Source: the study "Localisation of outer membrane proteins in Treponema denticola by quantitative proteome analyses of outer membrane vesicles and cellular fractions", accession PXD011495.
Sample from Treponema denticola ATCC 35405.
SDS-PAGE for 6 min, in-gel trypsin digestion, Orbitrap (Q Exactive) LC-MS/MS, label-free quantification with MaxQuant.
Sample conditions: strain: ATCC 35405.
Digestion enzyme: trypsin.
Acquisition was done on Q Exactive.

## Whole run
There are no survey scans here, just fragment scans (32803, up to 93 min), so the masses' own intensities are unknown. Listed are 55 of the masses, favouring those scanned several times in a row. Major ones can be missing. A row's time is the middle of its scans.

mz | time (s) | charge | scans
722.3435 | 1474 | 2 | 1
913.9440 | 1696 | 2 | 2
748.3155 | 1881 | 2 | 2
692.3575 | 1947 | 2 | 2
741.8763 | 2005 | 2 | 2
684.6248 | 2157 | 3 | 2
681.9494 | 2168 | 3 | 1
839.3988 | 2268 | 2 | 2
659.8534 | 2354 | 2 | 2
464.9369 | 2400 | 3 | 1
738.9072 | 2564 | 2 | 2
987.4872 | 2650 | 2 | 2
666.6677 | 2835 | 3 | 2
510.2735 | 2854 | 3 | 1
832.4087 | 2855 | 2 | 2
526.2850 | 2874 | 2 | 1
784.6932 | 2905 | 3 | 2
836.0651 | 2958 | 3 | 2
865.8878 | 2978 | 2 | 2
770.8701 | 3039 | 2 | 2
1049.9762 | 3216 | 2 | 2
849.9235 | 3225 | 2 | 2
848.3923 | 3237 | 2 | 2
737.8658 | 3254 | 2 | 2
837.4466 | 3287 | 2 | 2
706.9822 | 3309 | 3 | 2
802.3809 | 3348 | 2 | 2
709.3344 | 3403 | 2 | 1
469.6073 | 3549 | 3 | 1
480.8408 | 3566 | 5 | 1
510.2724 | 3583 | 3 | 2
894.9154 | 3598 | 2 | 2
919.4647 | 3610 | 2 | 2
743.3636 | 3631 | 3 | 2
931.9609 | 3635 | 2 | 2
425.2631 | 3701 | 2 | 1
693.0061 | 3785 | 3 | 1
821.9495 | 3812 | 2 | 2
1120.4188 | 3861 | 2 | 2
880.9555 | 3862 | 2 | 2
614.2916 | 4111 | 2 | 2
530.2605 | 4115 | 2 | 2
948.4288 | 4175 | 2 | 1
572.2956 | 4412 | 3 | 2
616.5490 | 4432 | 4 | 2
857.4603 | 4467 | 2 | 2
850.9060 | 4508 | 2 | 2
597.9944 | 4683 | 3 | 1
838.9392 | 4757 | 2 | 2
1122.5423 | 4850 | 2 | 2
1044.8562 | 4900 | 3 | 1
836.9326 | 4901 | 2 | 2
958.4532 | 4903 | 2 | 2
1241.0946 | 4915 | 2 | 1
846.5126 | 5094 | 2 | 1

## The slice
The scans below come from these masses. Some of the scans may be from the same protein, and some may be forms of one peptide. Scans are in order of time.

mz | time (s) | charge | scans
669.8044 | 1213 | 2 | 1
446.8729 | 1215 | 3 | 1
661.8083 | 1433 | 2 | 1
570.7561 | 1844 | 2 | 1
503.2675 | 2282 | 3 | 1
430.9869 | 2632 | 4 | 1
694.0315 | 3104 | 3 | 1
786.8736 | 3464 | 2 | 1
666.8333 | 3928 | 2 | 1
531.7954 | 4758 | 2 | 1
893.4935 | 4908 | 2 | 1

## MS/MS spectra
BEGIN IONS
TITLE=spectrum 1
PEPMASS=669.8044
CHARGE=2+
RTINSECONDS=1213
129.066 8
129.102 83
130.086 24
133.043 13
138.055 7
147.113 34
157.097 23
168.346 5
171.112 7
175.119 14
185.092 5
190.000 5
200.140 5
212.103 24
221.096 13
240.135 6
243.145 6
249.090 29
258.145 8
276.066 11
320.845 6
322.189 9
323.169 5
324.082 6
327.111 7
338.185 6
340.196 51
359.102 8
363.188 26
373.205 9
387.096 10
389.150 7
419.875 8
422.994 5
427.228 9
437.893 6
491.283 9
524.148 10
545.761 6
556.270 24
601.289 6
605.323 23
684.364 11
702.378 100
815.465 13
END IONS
Peaks accounted for:
| m/z | ion |
|---|---|
| 147.11 | y1 +K |
| 363.19 | y3 +SE |
| 491.28 | y4 +K |
| 605.32 | y5 +N |
| 702.38 | y6 +P |
| 815.47 | y7 +I |
| 545.76 | y9 2+ +C(cam)D |
| 249.09 | b2 +M(ox)T |
| 524.15 | b4 +C(cam)D |
| 129.10 | y1-H2O |
| 130.09 | y1-NH3 |
| 258.15 | y2-H2O |
| 684.36 | y6-H2O |
| 185.09 | b2-CH4SO |
| 221.10 | a2 |
| 212.10 | PN internal |
| 243.15 | NK internal |
| 276.07 | C(cam)D internal |
| 340.20 | PNK internal |
| 389.15 | C(cam)DI internal |
| 427.23 | PNKS internal |
| 556.27 | PNKSE internal |
| 133.04 | immonium C(cam) |
ID: M(ox)TC(cam)DIPNKSEK - 99%
Protein: DNA-directed RNA polymerase subunit beta (rpoB, Q73JJ7)

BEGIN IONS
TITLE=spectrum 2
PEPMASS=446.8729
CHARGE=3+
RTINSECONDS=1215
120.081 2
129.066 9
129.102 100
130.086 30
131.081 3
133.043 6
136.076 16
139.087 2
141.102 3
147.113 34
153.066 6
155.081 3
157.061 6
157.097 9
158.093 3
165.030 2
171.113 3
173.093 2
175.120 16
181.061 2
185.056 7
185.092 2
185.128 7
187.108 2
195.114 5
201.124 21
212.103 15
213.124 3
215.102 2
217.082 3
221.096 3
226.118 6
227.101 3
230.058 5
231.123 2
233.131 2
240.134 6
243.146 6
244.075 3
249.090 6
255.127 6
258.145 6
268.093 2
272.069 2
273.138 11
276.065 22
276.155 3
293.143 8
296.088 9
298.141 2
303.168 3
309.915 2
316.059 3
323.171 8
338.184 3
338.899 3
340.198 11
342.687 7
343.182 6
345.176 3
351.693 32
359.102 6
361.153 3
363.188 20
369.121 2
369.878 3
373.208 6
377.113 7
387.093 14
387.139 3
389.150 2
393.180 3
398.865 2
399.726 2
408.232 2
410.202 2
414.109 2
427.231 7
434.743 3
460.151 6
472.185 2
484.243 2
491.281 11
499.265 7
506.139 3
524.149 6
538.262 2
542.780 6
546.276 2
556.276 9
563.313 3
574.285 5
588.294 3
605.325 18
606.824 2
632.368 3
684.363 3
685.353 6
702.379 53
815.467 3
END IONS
Same neutral mass as scan 1, at another charge and at about the same time. Shared peaks include that scan's b2, b4, y1, y3, y4, y5, y6 and y7.
Peaks accounted for:
| m/z | ion |
|---|---|
| 147.11 | y1 +K |
| 276.16 | y2 +E |
| 363.19 | y3 +S |
| 491.28 | y4 +K |
| 605.33 | y5 +N |
| 303.17 | y5 2+ |
| 702.38 | y6 +P |
| 351.69 | y6 2+ |
| 815.47 | y7 +I |
| 408.23 | y7 2+ |
| 249.09 | b2 +M(ox)T |
| 524.15 | b4 +C(cam)D |
| 129.10 | y1-H2O |
| 130.09 | y1-NH3 |
| 258.15 | y2-H2O |
| 345.18 | y3-H2O |
| 173.09 | y3-H2O 2+ |
| 588.29 | y5-NH3 |
| 684.36 | y6-H2O |
| 685.35 | y6-NH3 |
| 342.69 | y6-H2O 2+ |
| 343.18 | y6-NH3 2+ |
| 399.73 | y7-NH3 2+ |
| 185.09 | b2-CH4SO |
| 460.15 | b4-CH4SO |
| 506.14 | b4-H2O |
| 221.10 | a2 |
| 340.20 | PNK internal |
| 359.10 | TC(cam)D-H2O internal |
| 377.11 | TC(cam)D internal |
| 389.15 | C(cam)DI internal |
| 427.23 | PNKS internal |
| 556.28 | PNKSE internal |
| 133.04 | immonium C(cam) |
ID: M(ox)TC(cam)DIPNKSEK - 99%
Protein: DNA-directed RNA polymerase subunit beta (rpoB, Q73JJ7)

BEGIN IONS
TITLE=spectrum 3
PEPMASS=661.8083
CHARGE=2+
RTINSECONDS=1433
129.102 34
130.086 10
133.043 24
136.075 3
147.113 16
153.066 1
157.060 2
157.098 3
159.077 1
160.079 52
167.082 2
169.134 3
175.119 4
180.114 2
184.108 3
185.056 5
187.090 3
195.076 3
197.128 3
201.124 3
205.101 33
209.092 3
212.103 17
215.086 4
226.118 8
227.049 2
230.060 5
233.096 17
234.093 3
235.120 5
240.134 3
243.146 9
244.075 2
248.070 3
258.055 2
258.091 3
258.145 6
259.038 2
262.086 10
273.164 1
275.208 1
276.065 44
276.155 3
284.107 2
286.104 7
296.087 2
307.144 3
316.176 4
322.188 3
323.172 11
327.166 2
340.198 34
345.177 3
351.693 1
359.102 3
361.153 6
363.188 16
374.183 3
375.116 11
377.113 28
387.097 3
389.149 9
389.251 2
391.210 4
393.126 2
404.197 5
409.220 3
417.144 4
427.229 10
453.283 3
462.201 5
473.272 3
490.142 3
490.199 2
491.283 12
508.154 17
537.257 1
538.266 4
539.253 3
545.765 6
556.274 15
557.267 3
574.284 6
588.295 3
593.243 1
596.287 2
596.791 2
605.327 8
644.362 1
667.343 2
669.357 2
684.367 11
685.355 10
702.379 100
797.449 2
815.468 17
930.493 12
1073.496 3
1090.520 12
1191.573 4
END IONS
Relative to scan 1, this peptide measures about 15.99 Da lighter. Shared peaks include that scan's y1, y3, y4, y5, y6, y7 and y9 2+. Moved by the same mass: that scan's b2 to 233.10, b4 to 508.15.
Peaks accounted for:
| m/z | ion |
|---|---|
| 147.11 | y1 +K |
| 276.16 | y2 +E |
| 363.19 | y3 +S |
| 491.28 | y4 +K |
| 605.33 | y5 +N |
| 702.38 | y6 +P |
| 351.69 | y6 2+ |
| 815.47 | y7 +I |
| 930.49 | y8 +D |
| 1090.52 | y9 +C(cam) |
| 545.77 | y9 2+ |
| 1191.57 | y10 +T |
| 596.29 | y10 2+ |
| 233.10 | b2 +MT |
| 393.13 | b3 +C(cam) |
| 508.15 | b4 +D |
| 129.10 | y1-H2O |
| 130.09 | y1-NH3 |
| 258.15 | y2-H2O |
| 345.18 | y3-H2O |
| 473.27 | y4-H2O |
| 588.30 | y5-NH3 |
| 684.37 | y6-H2O |
| 685.36 | y6-NH3 |
| 797.45 | y7-H2O |
| 1073.50 | y9-NH3 |
| 537.26 | y9-NH3 2+ |
| 215.09 | b2-H2O |
| 375.12 | b3-H2O |
| 490.14 | b4-H2O |
| 205.10 | a2 |
| 184.11 | PN-CO internal |
| 212.10 | PN internal |
| 234.09 | TC(cam)-CO internal |
| 243.15 | NK internal |
| 244.08 | TC(cam)-H2O internal |
| 248.07 | C(cam)D-CO internal |
| 262.09 | TC(cam) internal |
| 276.07 | C(cam)D internal |
| 340.20 | PNK internal |
| 359.10 | TC(cam)D-H2O internal |
| 377.11 | TC(cam)D internal |
| 389.15 | C(cam)DI internal |
| 427.23 | PNKS internal |
| 453.28 | IPNK internal |
| 490.20 | TC(cam)DI internal |
| 556.27 | PNKSE internal |
| 133.04 | immonium C(cam) |
| 596.79 | y10 2+ 13C |
ID: MTC(cam)DIPNKSEK - 99%
Protein: DNA-directed RNA polymerase subunit beta (rpoB, Q73JJ7)

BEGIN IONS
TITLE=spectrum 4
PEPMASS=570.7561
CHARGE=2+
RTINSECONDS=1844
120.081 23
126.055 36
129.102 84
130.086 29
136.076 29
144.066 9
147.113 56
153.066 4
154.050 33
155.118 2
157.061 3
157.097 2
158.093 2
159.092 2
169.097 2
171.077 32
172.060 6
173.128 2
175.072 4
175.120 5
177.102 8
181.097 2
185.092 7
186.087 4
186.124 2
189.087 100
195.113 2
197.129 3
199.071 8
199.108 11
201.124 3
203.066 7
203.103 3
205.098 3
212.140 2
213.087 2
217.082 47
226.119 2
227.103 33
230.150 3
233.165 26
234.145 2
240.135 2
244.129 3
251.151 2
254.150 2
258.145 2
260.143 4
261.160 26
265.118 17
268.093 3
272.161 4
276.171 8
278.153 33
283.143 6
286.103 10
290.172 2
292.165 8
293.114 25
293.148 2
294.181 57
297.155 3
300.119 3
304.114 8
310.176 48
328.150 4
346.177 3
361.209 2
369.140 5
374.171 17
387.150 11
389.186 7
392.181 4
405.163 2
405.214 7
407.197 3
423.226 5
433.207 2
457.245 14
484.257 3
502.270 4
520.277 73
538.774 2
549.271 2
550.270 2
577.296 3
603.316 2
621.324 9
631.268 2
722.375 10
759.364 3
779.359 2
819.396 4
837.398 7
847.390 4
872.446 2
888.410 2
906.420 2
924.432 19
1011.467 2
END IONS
Peaks accounted for:
| m/z | ion |
|---|---|
| 147.11 | y1 +K |
| 294.18 | y2 +F |
| 423.23 | y3 +E |
| 520.28 | y4 +P |
| 621.32 | y5 +T |
| 722.38 | y6 +T |
| 837.40 | y7 +D |
| 924.43 | y8 +S |
| 217.08 | b2 +SE |
| 304.11 | b3 +S |
| 129.10 | y1-H2O |
| 130.09 | y1-NH3 |
| 276.17 | y2-H2O |
| 405.21 | y3-H2O |
| 502.27 | y4-H2O |
| 603.32 | y5-H2O |
| 819.40 | y7-H2O |
| 906.42 | y8-H2O |
| 199.07 | b2-H2O |
| 286.10 | b3-H2O |
| 189.09 | a2 |
| 175.07 | SD-CO internal |
| 181.10 | TP-H2O internal |
| 185.09 | TT-H2O internal |
| 199.11 | TP internal |
| 203.07 | SD internal |
| 203.10 | TT internal |
| 227.10 | PE internal |
| 328.15 | TPE internal |
| 374.17 | PEF internal |
| 405.16 | SDTT internal |
| 120.08 | immonium F |
ID: SESDTTPEFK - 99%
Protein: DNA-directed RNA polymerase subunit beta (rpoB, Q73JJ7)

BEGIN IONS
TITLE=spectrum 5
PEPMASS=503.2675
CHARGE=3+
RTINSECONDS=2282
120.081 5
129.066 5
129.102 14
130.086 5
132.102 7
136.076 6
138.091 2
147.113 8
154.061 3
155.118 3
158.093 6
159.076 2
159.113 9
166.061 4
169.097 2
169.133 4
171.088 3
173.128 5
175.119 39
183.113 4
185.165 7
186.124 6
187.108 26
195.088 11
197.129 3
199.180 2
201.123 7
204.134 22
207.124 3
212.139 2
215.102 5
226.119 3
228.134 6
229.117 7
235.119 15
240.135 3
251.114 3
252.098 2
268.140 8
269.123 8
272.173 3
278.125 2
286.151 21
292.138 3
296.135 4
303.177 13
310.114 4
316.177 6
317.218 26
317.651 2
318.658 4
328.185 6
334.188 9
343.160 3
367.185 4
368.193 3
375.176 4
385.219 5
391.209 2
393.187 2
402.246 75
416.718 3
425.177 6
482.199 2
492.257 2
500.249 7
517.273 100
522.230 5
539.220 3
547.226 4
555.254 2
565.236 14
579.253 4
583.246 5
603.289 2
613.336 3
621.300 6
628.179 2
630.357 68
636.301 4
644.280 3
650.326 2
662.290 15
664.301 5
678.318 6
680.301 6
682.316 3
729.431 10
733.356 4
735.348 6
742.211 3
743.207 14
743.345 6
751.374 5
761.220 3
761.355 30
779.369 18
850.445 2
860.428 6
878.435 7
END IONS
Peaks accounted for:
| m/z | ion |
|---|---|
| 175.12 | y1 +R |
| 303.18 | y2 +Q |
| 402.25 | y3 +V |
| 517.27 | y4 +D |
| 630.36 | y5 +I |
| 729.43 | y6 +V |
| 197.13 | b2 +VP |
| 334.19 | b3 +H |
| 391.21 | b4 +G |
| 492.26 | b5 +T |
| 621.30 | b6 +E |
| 678.32 | b7 +G |
| 779.37 | b8 +T |
| 878.44 | b9 +V |
| 158.09 | y1-NH3 |
| 286.15 | y2-NH3 |
| 385.22 | y3-NH3 |
| 500.25 | y4-NH3 |
| 613.34 | y5-NH3 |
| 316.18 | b3-H2O |
| 603.29 | b6-H2O |
| 761.36 | b8-H2O |
| 860.43 | b9-H2O |
| 169.13 | a2 |
| 650.33 | a7 |
| 751.37 | a8 |
| 850.45 | a9 |
| 159.08 | GT internal |
| 173.13 | TV-CO internal |
| 183.11 | TV-H2O internal |
| 187.11 | DV-CO internal |
| 195.09 | HG internal |
| 201.12 | TV internal |
| 207.12 | PH-CO internal |
| 215.10 | DV internal |
| 228.13 | VQ internal |
| 229.12 | ID internal |
| 235.12 | PH internal |
| 278.13 | HGT-H2O internal |
| 292.14 | PHG internal |
| 296.14 | HGT internal |
| 328.19 | VID internal |
| 343.16 | DVQ internal |
| 393.19 | PHGT internal |
| 425.18 | HGTE internal |
| 522.23 | PHGTE internal |
| 579.25 | PHGTEG internal |
ID: VPHGTEGTVIDVQR - 99%
Protein: DNA-directed RNA polymerase subunit beta (rpoB, Q73JJ7)

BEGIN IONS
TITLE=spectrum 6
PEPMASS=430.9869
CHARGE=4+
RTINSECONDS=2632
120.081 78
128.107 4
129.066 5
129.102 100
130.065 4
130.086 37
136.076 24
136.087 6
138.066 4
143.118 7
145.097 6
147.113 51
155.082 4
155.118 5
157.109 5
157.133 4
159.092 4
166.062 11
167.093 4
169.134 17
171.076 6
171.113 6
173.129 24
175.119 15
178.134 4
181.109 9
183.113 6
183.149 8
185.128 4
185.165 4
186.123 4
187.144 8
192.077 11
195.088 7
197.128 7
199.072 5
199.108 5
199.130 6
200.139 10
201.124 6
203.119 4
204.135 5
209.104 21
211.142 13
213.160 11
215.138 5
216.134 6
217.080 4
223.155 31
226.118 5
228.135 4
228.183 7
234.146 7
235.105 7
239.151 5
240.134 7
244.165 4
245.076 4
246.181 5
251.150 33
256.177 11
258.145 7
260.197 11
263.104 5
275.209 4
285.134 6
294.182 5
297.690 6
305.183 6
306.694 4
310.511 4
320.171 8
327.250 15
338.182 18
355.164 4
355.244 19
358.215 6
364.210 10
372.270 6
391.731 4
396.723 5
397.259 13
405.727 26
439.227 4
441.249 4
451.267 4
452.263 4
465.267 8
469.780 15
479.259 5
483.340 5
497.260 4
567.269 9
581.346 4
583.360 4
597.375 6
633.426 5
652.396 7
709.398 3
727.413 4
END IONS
Peaks accounted for:
| m/z | ion |
|---|---|
| 147.11 | y1 +K |
| 260.20 | y2 +I |
| 397.26 | y3 +H |
| 199.13 | y3 2+ |
| 597.38 | y5 +SI |
| 256.18 | b2 +RV |
| 355.24 | b3 +V |
| 483.34 | b4 +K |
| 306.69 | b5 2+ +E |
| 727.41 | b6 +D |
| 364.21 | b6 2+ |
| 129.10 | y1-H2O |
| 130.09 | y1-NH3 |
| 239.15 | b2-NH3 |
| 120.08 | b2-NH3 2+ |
| 297.69 | b5-H2O 2+ |
| 709.40 | b6-H2O |
| 228.18 | a2 |
| 327.25 | a3 |
| 320.17 | SIH-H2O internal |
| 338.18 | SIH internal |
| 439.23 | TSIH internal |
| 451.27 | SIHI internal |
ID: RVVKEDM(ox)FTSIHIK isolated at M+2 - 99%
Protein: DNA-directed RNA polymerase subunit beta (rpoB, Q73JJ7)

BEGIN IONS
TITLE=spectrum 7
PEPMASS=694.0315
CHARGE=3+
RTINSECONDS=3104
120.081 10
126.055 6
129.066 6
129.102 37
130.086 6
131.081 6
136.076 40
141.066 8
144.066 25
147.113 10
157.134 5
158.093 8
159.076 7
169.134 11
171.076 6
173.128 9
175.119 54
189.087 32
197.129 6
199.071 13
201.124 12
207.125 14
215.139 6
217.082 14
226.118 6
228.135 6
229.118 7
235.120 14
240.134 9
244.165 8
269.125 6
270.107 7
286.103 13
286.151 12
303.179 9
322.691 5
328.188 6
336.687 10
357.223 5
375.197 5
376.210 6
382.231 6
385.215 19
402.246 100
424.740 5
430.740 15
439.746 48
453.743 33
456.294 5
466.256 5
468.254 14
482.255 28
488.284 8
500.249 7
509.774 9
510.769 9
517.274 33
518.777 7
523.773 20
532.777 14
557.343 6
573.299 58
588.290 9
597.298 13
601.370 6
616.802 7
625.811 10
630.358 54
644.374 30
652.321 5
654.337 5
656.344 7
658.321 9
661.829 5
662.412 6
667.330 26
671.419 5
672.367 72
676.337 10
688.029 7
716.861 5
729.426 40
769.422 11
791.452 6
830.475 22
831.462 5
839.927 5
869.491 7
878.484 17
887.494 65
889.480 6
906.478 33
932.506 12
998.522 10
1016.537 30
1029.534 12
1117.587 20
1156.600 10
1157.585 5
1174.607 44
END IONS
Relative to scan 5, this peptide measures about 572.29 Da heavier. Shared peaks include scan 5's y1, y2, y3, y4, y5 and y6. Shifted by that mass: that scan's b2 to 769.42 (b7 here), b3 to 906.48 (b8 here).
Peaks accounted for:
| m/z | ion |
|---|---|
| 175.12 | y1 +R |
| 303.18 | y2 +Q |
| 402.25 | y3 +V |
| 517.27 | y4 +D |
| 630.36 | y5 +I |
| 729.43 | y6 +V |
| 830.48 | y7 +T |
| 887.49 | y8 +G |
| 1016.54 | y9 +E |
| 1117.59 | y10 +T |
| 1174.61 | y11 +G |
| 932.51 | y17 2+ |
| 217.08 | b2 +DT |
| 573.30 | b5 +SLR |
| 672.37 | b6 +V |
| 336.69 | b6 2+ |
| 769.42 | b7 +P |
| 385.22 | b7 2+ |
| 906.48 | b8 +H |
| 453.74 | b8 2+ |
| 482.26 | b9 2+ +G |
| 532.78 | b10 2+ +T |
| 597.30 | b11 2+ +E |
| 625.81 | b12 2+ +G |
| 676.34 | b13 2+ +T |
| 839.93 | b16 2+ +VID |
| 158.09 | y1-NH3 |
| 286.15 | y2-NH3 |
| 500.25 | y4-NH3 |
| 869.49 | y8-H2O |
| 998.52 | y9-H2O |
| 1156.60 | y11-H2O |
| 1157.59 | y11-NH3 |
| 199.07 | b2-H2O |
| 286.10 | b3-H2O |
| 376.21 | b7-H2O 2+ |
| 523.77 | b10-H2O 2+ |
| 588.29 | b11-H2O 2+ |
| 616.80 | b12-H2O 2+ |
| 667.33 | b13-H2O 2+ |
| 716.86 | b14-H2O 2+ |
| 189.09 | a2 |
| 644.37 | a6 |
| 878.48 | a8 |
| 688.03 | precursor-H2O 3+ |
| 131.08 | GT-CO internal |
| 141.07 | GT-H2O internal |
| 159.08 | GT internal |
| 169.13 | VP-CO internal |
| 173.13 | SL-CO internal |
| 197.13 | VP internal |
| 201.12 | SL internal |
| 207.13 | PH-CO internal |
| 228.14 | VQ internal |
| 229.12 | ID internal |
| 235.12 | PH internal |
| 328.19 | VID internal |
| 357.22 | SLR internal |
| 456.29 | SLRV internal |
ID: DTSLRVPHGTEGTVIDVQR - 99%
Protein: DNA-directed RNA polymerase subunit beta (rpoB, Q73JJ7)

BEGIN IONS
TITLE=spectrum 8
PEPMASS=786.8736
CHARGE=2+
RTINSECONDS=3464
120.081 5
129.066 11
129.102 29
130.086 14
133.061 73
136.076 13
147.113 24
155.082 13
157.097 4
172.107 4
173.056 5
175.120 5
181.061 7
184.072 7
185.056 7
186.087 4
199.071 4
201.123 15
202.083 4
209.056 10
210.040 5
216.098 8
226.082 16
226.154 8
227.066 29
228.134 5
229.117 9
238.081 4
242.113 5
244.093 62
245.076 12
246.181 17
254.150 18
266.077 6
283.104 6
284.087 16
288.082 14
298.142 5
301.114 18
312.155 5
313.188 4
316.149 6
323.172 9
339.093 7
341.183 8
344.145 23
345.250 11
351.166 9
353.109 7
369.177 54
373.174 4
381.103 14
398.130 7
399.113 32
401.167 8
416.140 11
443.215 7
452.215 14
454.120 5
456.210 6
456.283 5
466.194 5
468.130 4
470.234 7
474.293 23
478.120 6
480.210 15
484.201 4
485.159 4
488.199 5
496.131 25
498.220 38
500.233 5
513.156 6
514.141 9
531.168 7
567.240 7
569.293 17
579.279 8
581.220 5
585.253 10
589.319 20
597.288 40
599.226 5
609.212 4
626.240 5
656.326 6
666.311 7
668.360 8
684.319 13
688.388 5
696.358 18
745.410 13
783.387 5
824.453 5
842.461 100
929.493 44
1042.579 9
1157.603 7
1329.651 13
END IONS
Peaks accounted for:
| m/z | ion |
|---|---|
| 147.11 | y1 +K |
| 246.18 | y2 +V |
| 345.25 | y3 +V |
| 474.29 | y4 +E |
| 589.32 | y5 +D |
| 688.39 | y6 +V |
| 745.41 | y7 +G |
| 842.46 | y8 +P |
| 929.49 | y9 +S |
| 1042.58 | y10 +L |
| 1157.60 | y11 +D |
| 1329.65 | y13 +GD |
| 244.09 | b2 +DQ |
| 301.11 | b3 +G |
| 416.14 | b4 +D |
| 531.17 | b5 +D |
| 129.10 | y1-H2O |
| 130.09 | y1-NH3 |
| 456.28 | y4-H2O |
| 824.45 | y8-H2O |
| 656.33 | y13-H2O 2+ |
| 226.08 | b2-H2O |
| 227.07 | b2-NH3 |
| 283.10 | b3-H2O |
| 284.09 | b3-NH3 |
| 398.13 | b4-H2O |
| 399.11 | b4-NH3 |
| 513.16 | b5-H2O |
| 514.14 | b5-NH3 |
| 626.24 | b6-H2O |
| 216.10 | a2 |
| 155.08 | PG internal |
| 157.10 | GV internal |
| 173.06 | GD internal |
| 186.09 | QG internal |
| 201.12 | LS internal |
| 229.12 | DL internal |
| 242.11 | SPG internal |
| 245.08 | DE internal |
| 254.15 | PGV internal |
| 288.08 | GDD internal |
| 298.14 | DLS-H2O internal |
| 316.15 | DLS internal |
| 341.18 | SPGV internal |
| 344.15 | DDL internal |
| 369.18 | PGVD internal |
| 401.17 | GDDL internal |
| 443.22 | VDEV internal |
| 498.22 | PGVDE internal |
| 597.29 | PGVDEV internal |
ID: DQGDDLSPGVDEVVK - 98%
Protein: DNA-directed RNA polymerase subunit beta (rpoB, Q73JJ7)

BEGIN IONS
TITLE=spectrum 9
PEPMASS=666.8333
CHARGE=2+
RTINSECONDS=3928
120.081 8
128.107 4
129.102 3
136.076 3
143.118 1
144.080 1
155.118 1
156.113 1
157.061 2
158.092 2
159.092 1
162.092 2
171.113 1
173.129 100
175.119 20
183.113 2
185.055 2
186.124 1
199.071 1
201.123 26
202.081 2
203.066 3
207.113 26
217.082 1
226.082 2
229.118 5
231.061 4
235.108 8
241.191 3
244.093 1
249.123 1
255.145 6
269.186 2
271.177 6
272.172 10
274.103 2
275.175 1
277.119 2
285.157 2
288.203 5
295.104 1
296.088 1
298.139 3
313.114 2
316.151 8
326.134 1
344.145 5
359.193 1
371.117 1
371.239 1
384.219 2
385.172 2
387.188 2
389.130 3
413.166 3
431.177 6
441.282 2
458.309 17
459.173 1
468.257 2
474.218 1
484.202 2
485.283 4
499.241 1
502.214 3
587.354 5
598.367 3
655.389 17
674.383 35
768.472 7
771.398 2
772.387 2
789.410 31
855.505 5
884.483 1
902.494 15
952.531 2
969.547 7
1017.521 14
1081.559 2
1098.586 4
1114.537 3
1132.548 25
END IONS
Peaks accounted for:
| m/z | ion |
|---|---|
| 175.12 | y1 +R |
| 288.20 | y2 +I |
| 458.31 | y4 +GI |
| 587.35 | y5 +E |
| 674.38 | y6 +S |
| 789.41 | y7 +D |
| 902.49 | y8 +L |
| 1017.52 | y9 +D |
| 1132.55 | y10 +D |
| 201.12 | b2 +SL |
| 316.15 | b3 +D |
| 431.18 | b4 +D |
| 158.09 | y1-NH3 |
| 271.18 | y2-NH3 |
| 441.28 | y4-NH3 |
| 771.40 | y7-H2O |
| 772.39 | y7-NH3 |
| 884.48 | y8-H2O |
| 1114.54 | y10-H2O |
| 183.11 | b2-H2O |
| 298.14 | b3-H2O |
| 413.17 | b4-H2O |
| 173.13 | a2 |
| 143.12 | GI-CO internal |
| 171.11 | GI internal |
| 185.06 | DS-H2O internal |
| 199.07 | SE-H2O internal |
| 203.07 | DS internal |
| 217.08 | SE internal |
| 229.12 | LD internal |
| 231.06 | DD internal |
| 274.10 | SEG internal |
| 344.15 | LDD internal |
| 387.19 | SEGI internal |
| 389.13 | DSEG internal |
| 459.17 | DDLD internal |
ID: SLDDLDSEGIIR - 99%
Protein: DNA-directed RNA polymerase subunit beta (rpoB, Q73JJ7)

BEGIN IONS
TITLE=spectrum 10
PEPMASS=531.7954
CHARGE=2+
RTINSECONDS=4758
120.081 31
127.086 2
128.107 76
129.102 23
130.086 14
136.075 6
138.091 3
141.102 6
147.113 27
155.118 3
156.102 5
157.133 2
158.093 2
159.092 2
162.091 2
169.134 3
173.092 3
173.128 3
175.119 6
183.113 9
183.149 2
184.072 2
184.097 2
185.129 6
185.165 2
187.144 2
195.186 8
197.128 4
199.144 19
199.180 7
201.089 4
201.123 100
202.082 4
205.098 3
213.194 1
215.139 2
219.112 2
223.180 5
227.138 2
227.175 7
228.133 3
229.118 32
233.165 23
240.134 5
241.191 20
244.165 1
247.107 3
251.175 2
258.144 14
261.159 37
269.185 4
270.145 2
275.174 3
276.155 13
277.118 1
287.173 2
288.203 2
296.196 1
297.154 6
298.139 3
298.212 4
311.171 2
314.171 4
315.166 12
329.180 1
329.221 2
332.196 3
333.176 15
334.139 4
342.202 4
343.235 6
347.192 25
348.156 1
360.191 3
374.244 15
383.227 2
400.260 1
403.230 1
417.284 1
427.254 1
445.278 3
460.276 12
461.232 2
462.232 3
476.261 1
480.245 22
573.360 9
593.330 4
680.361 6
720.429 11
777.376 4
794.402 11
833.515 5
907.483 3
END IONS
Peaks accounted for:
| m/z | ion |
|---|---|
| 147.11 | y1 +K |
| 276.16 | y2 +E |
| 333.18 | y3 +G |
| 480.25 | y4 +F |
| 593.33 | y5 +I |
| 680.36 | y6 +S |
| 794.40 | y7 +N |
| 907.48 | y8 +L |
| 156.10 | b1 +(ac)-L |
| 269.19 | b2 +L |
| 383.23 | b3 +N |
| 129.10 | y1-H2O |
| 130.09 | y1-NH3 |
| 258.14 | y2-H2O |
| 315.17 | y3-H2O |
| 462.23 | y4-H2O |
| 777.38 | y7-NH3 |
| 251.18 | b2-H2O |
| 128.11 | a1 |
| 241.19 | a2 |
| 334.14 | FGE internal |
| 120.08 | immonium F |
ID: (ac)-LLNSIFGEK - 90%
Protein: DNA-directed RNA polymerase subunit beta (rpoB, Q73JJ7)

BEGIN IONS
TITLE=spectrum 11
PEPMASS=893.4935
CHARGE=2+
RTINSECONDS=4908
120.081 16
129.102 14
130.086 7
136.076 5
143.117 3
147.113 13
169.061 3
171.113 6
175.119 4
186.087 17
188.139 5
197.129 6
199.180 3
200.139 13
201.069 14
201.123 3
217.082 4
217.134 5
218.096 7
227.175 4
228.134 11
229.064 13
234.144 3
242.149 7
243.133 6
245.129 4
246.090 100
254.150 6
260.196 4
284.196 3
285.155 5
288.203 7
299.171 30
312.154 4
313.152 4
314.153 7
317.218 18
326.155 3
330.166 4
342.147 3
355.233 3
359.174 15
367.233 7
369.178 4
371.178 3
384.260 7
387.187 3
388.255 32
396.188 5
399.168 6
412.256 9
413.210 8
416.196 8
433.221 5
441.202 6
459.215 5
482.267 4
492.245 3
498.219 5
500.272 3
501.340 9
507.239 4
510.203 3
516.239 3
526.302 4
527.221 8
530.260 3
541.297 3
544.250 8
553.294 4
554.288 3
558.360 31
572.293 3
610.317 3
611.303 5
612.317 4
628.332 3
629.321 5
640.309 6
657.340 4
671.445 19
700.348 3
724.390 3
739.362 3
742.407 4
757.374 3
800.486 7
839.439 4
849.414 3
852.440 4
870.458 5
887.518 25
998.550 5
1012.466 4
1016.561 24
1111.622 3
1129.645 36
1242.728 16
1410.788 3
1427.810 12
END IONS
Peaks accounted for:
| m/z | ion |
|---|---|
| 147.11 | y1 +K |
| 260.20 | y2 +L |
| 317.22 | y3 +G |
| 388.26 | y4 +A |
| 501.34 | y5 +L |
| 558.36 | y6 +G |
| 671.45 | y7 +L |
| 800.49 | y8 +E |
| 887.52 | y9 +S |
| 1016.56 | y10 +E |
| 1129.65 | y11 +L |
| 1242.73 | y12 +I |
| 1427.81 | y14 +GQ |
| 246.09 | b2 +MN |
| 359.17 | b3 +I |
| 416.20 | b4 +G |
| 544.25 | b5 +Q |
| 657.34 | b6 +I |
| 129.10 | y1-H2O |
| 130.09 | y1-NH3 |
| 998.55 | y10-H2O |
| 500.27 | y10-NH3 2+ |
| 1410.79 | y14-NH3 |
| 229.06 | b2-NH3 |
| 342.15 | b3-NH3 |
| 399.17 | b4-NH3 |
| 640.31 | b6-NH3 |
| 218.10 | a2 |
| 143.12 | IG-CO internal |
| 171.11 | IG internal |
| 186.09 | GQ internal |
| 199.18 | IL-CO internal |
| 200.14 | NI-CO internal |
| 217.08 | ES internal |
| 227.18 | IL internal |
| 228.13 | NI internal |
| 242.15 | QI internal |
| 243.13 | LE internal |
| 284.20 | LGL internal |
| 285.16 | NIG internal |
| 299.17 | IGQ internal |
| 312.15 | LES-H2O internal |
| 330.17 | LES internal |
| 355.23 | QIL internal |
| 387.19 | SELG internal |
| 412.26 | IGQI internal |
ID: MNIGQILESELGLAGLK - 99%
Protein: DNA-directed RNA polymerase subunit beta (rpoB, Q73JJ7)

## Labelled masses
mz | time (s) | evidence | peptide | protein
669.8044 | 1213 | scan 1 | M(ox)TC(cam)DIPNKSEK | rpoB
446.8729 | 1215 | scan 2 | M(ox)TC(cam)DIPNKSEK | rpoB
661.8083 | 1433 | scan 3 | MTC(cam)DIPNKSEK | rpoB
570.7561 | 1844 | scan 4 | SESDTTPEFK | rpoB
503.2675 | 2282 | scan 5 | VPHGTEGTVIDVQR | rpoB
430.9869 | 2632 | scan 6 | RVVKEDM(ox)FTSIHIK isolated at M+2 | rpoB
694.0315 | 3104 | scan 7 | DTSLRVPHGTEGTVIDVQR | rpoB
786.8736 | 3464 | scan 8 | DQGDDLSPGVDEVVK | rpoB
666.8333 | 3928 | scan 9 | SLDDLDSEGIIR | rpoB
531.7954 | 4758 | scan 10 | (ac)-LLNSIFGEK | rpoB
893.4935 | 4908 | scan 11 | MNIGQILESELGLAGLK | rpoB

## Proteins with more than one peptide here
- Scans 1, 2, 3, 4, 5, 6, 7, 8, 9, 10 and 11: 9 peptides of DNA-directed RNA polymerase subunit beta (rpoB, Q73JJ7). These scans cover residues 776-789, 805-827, 846-864, 870-888, 892-906 and 962-978 of its 1167 residues.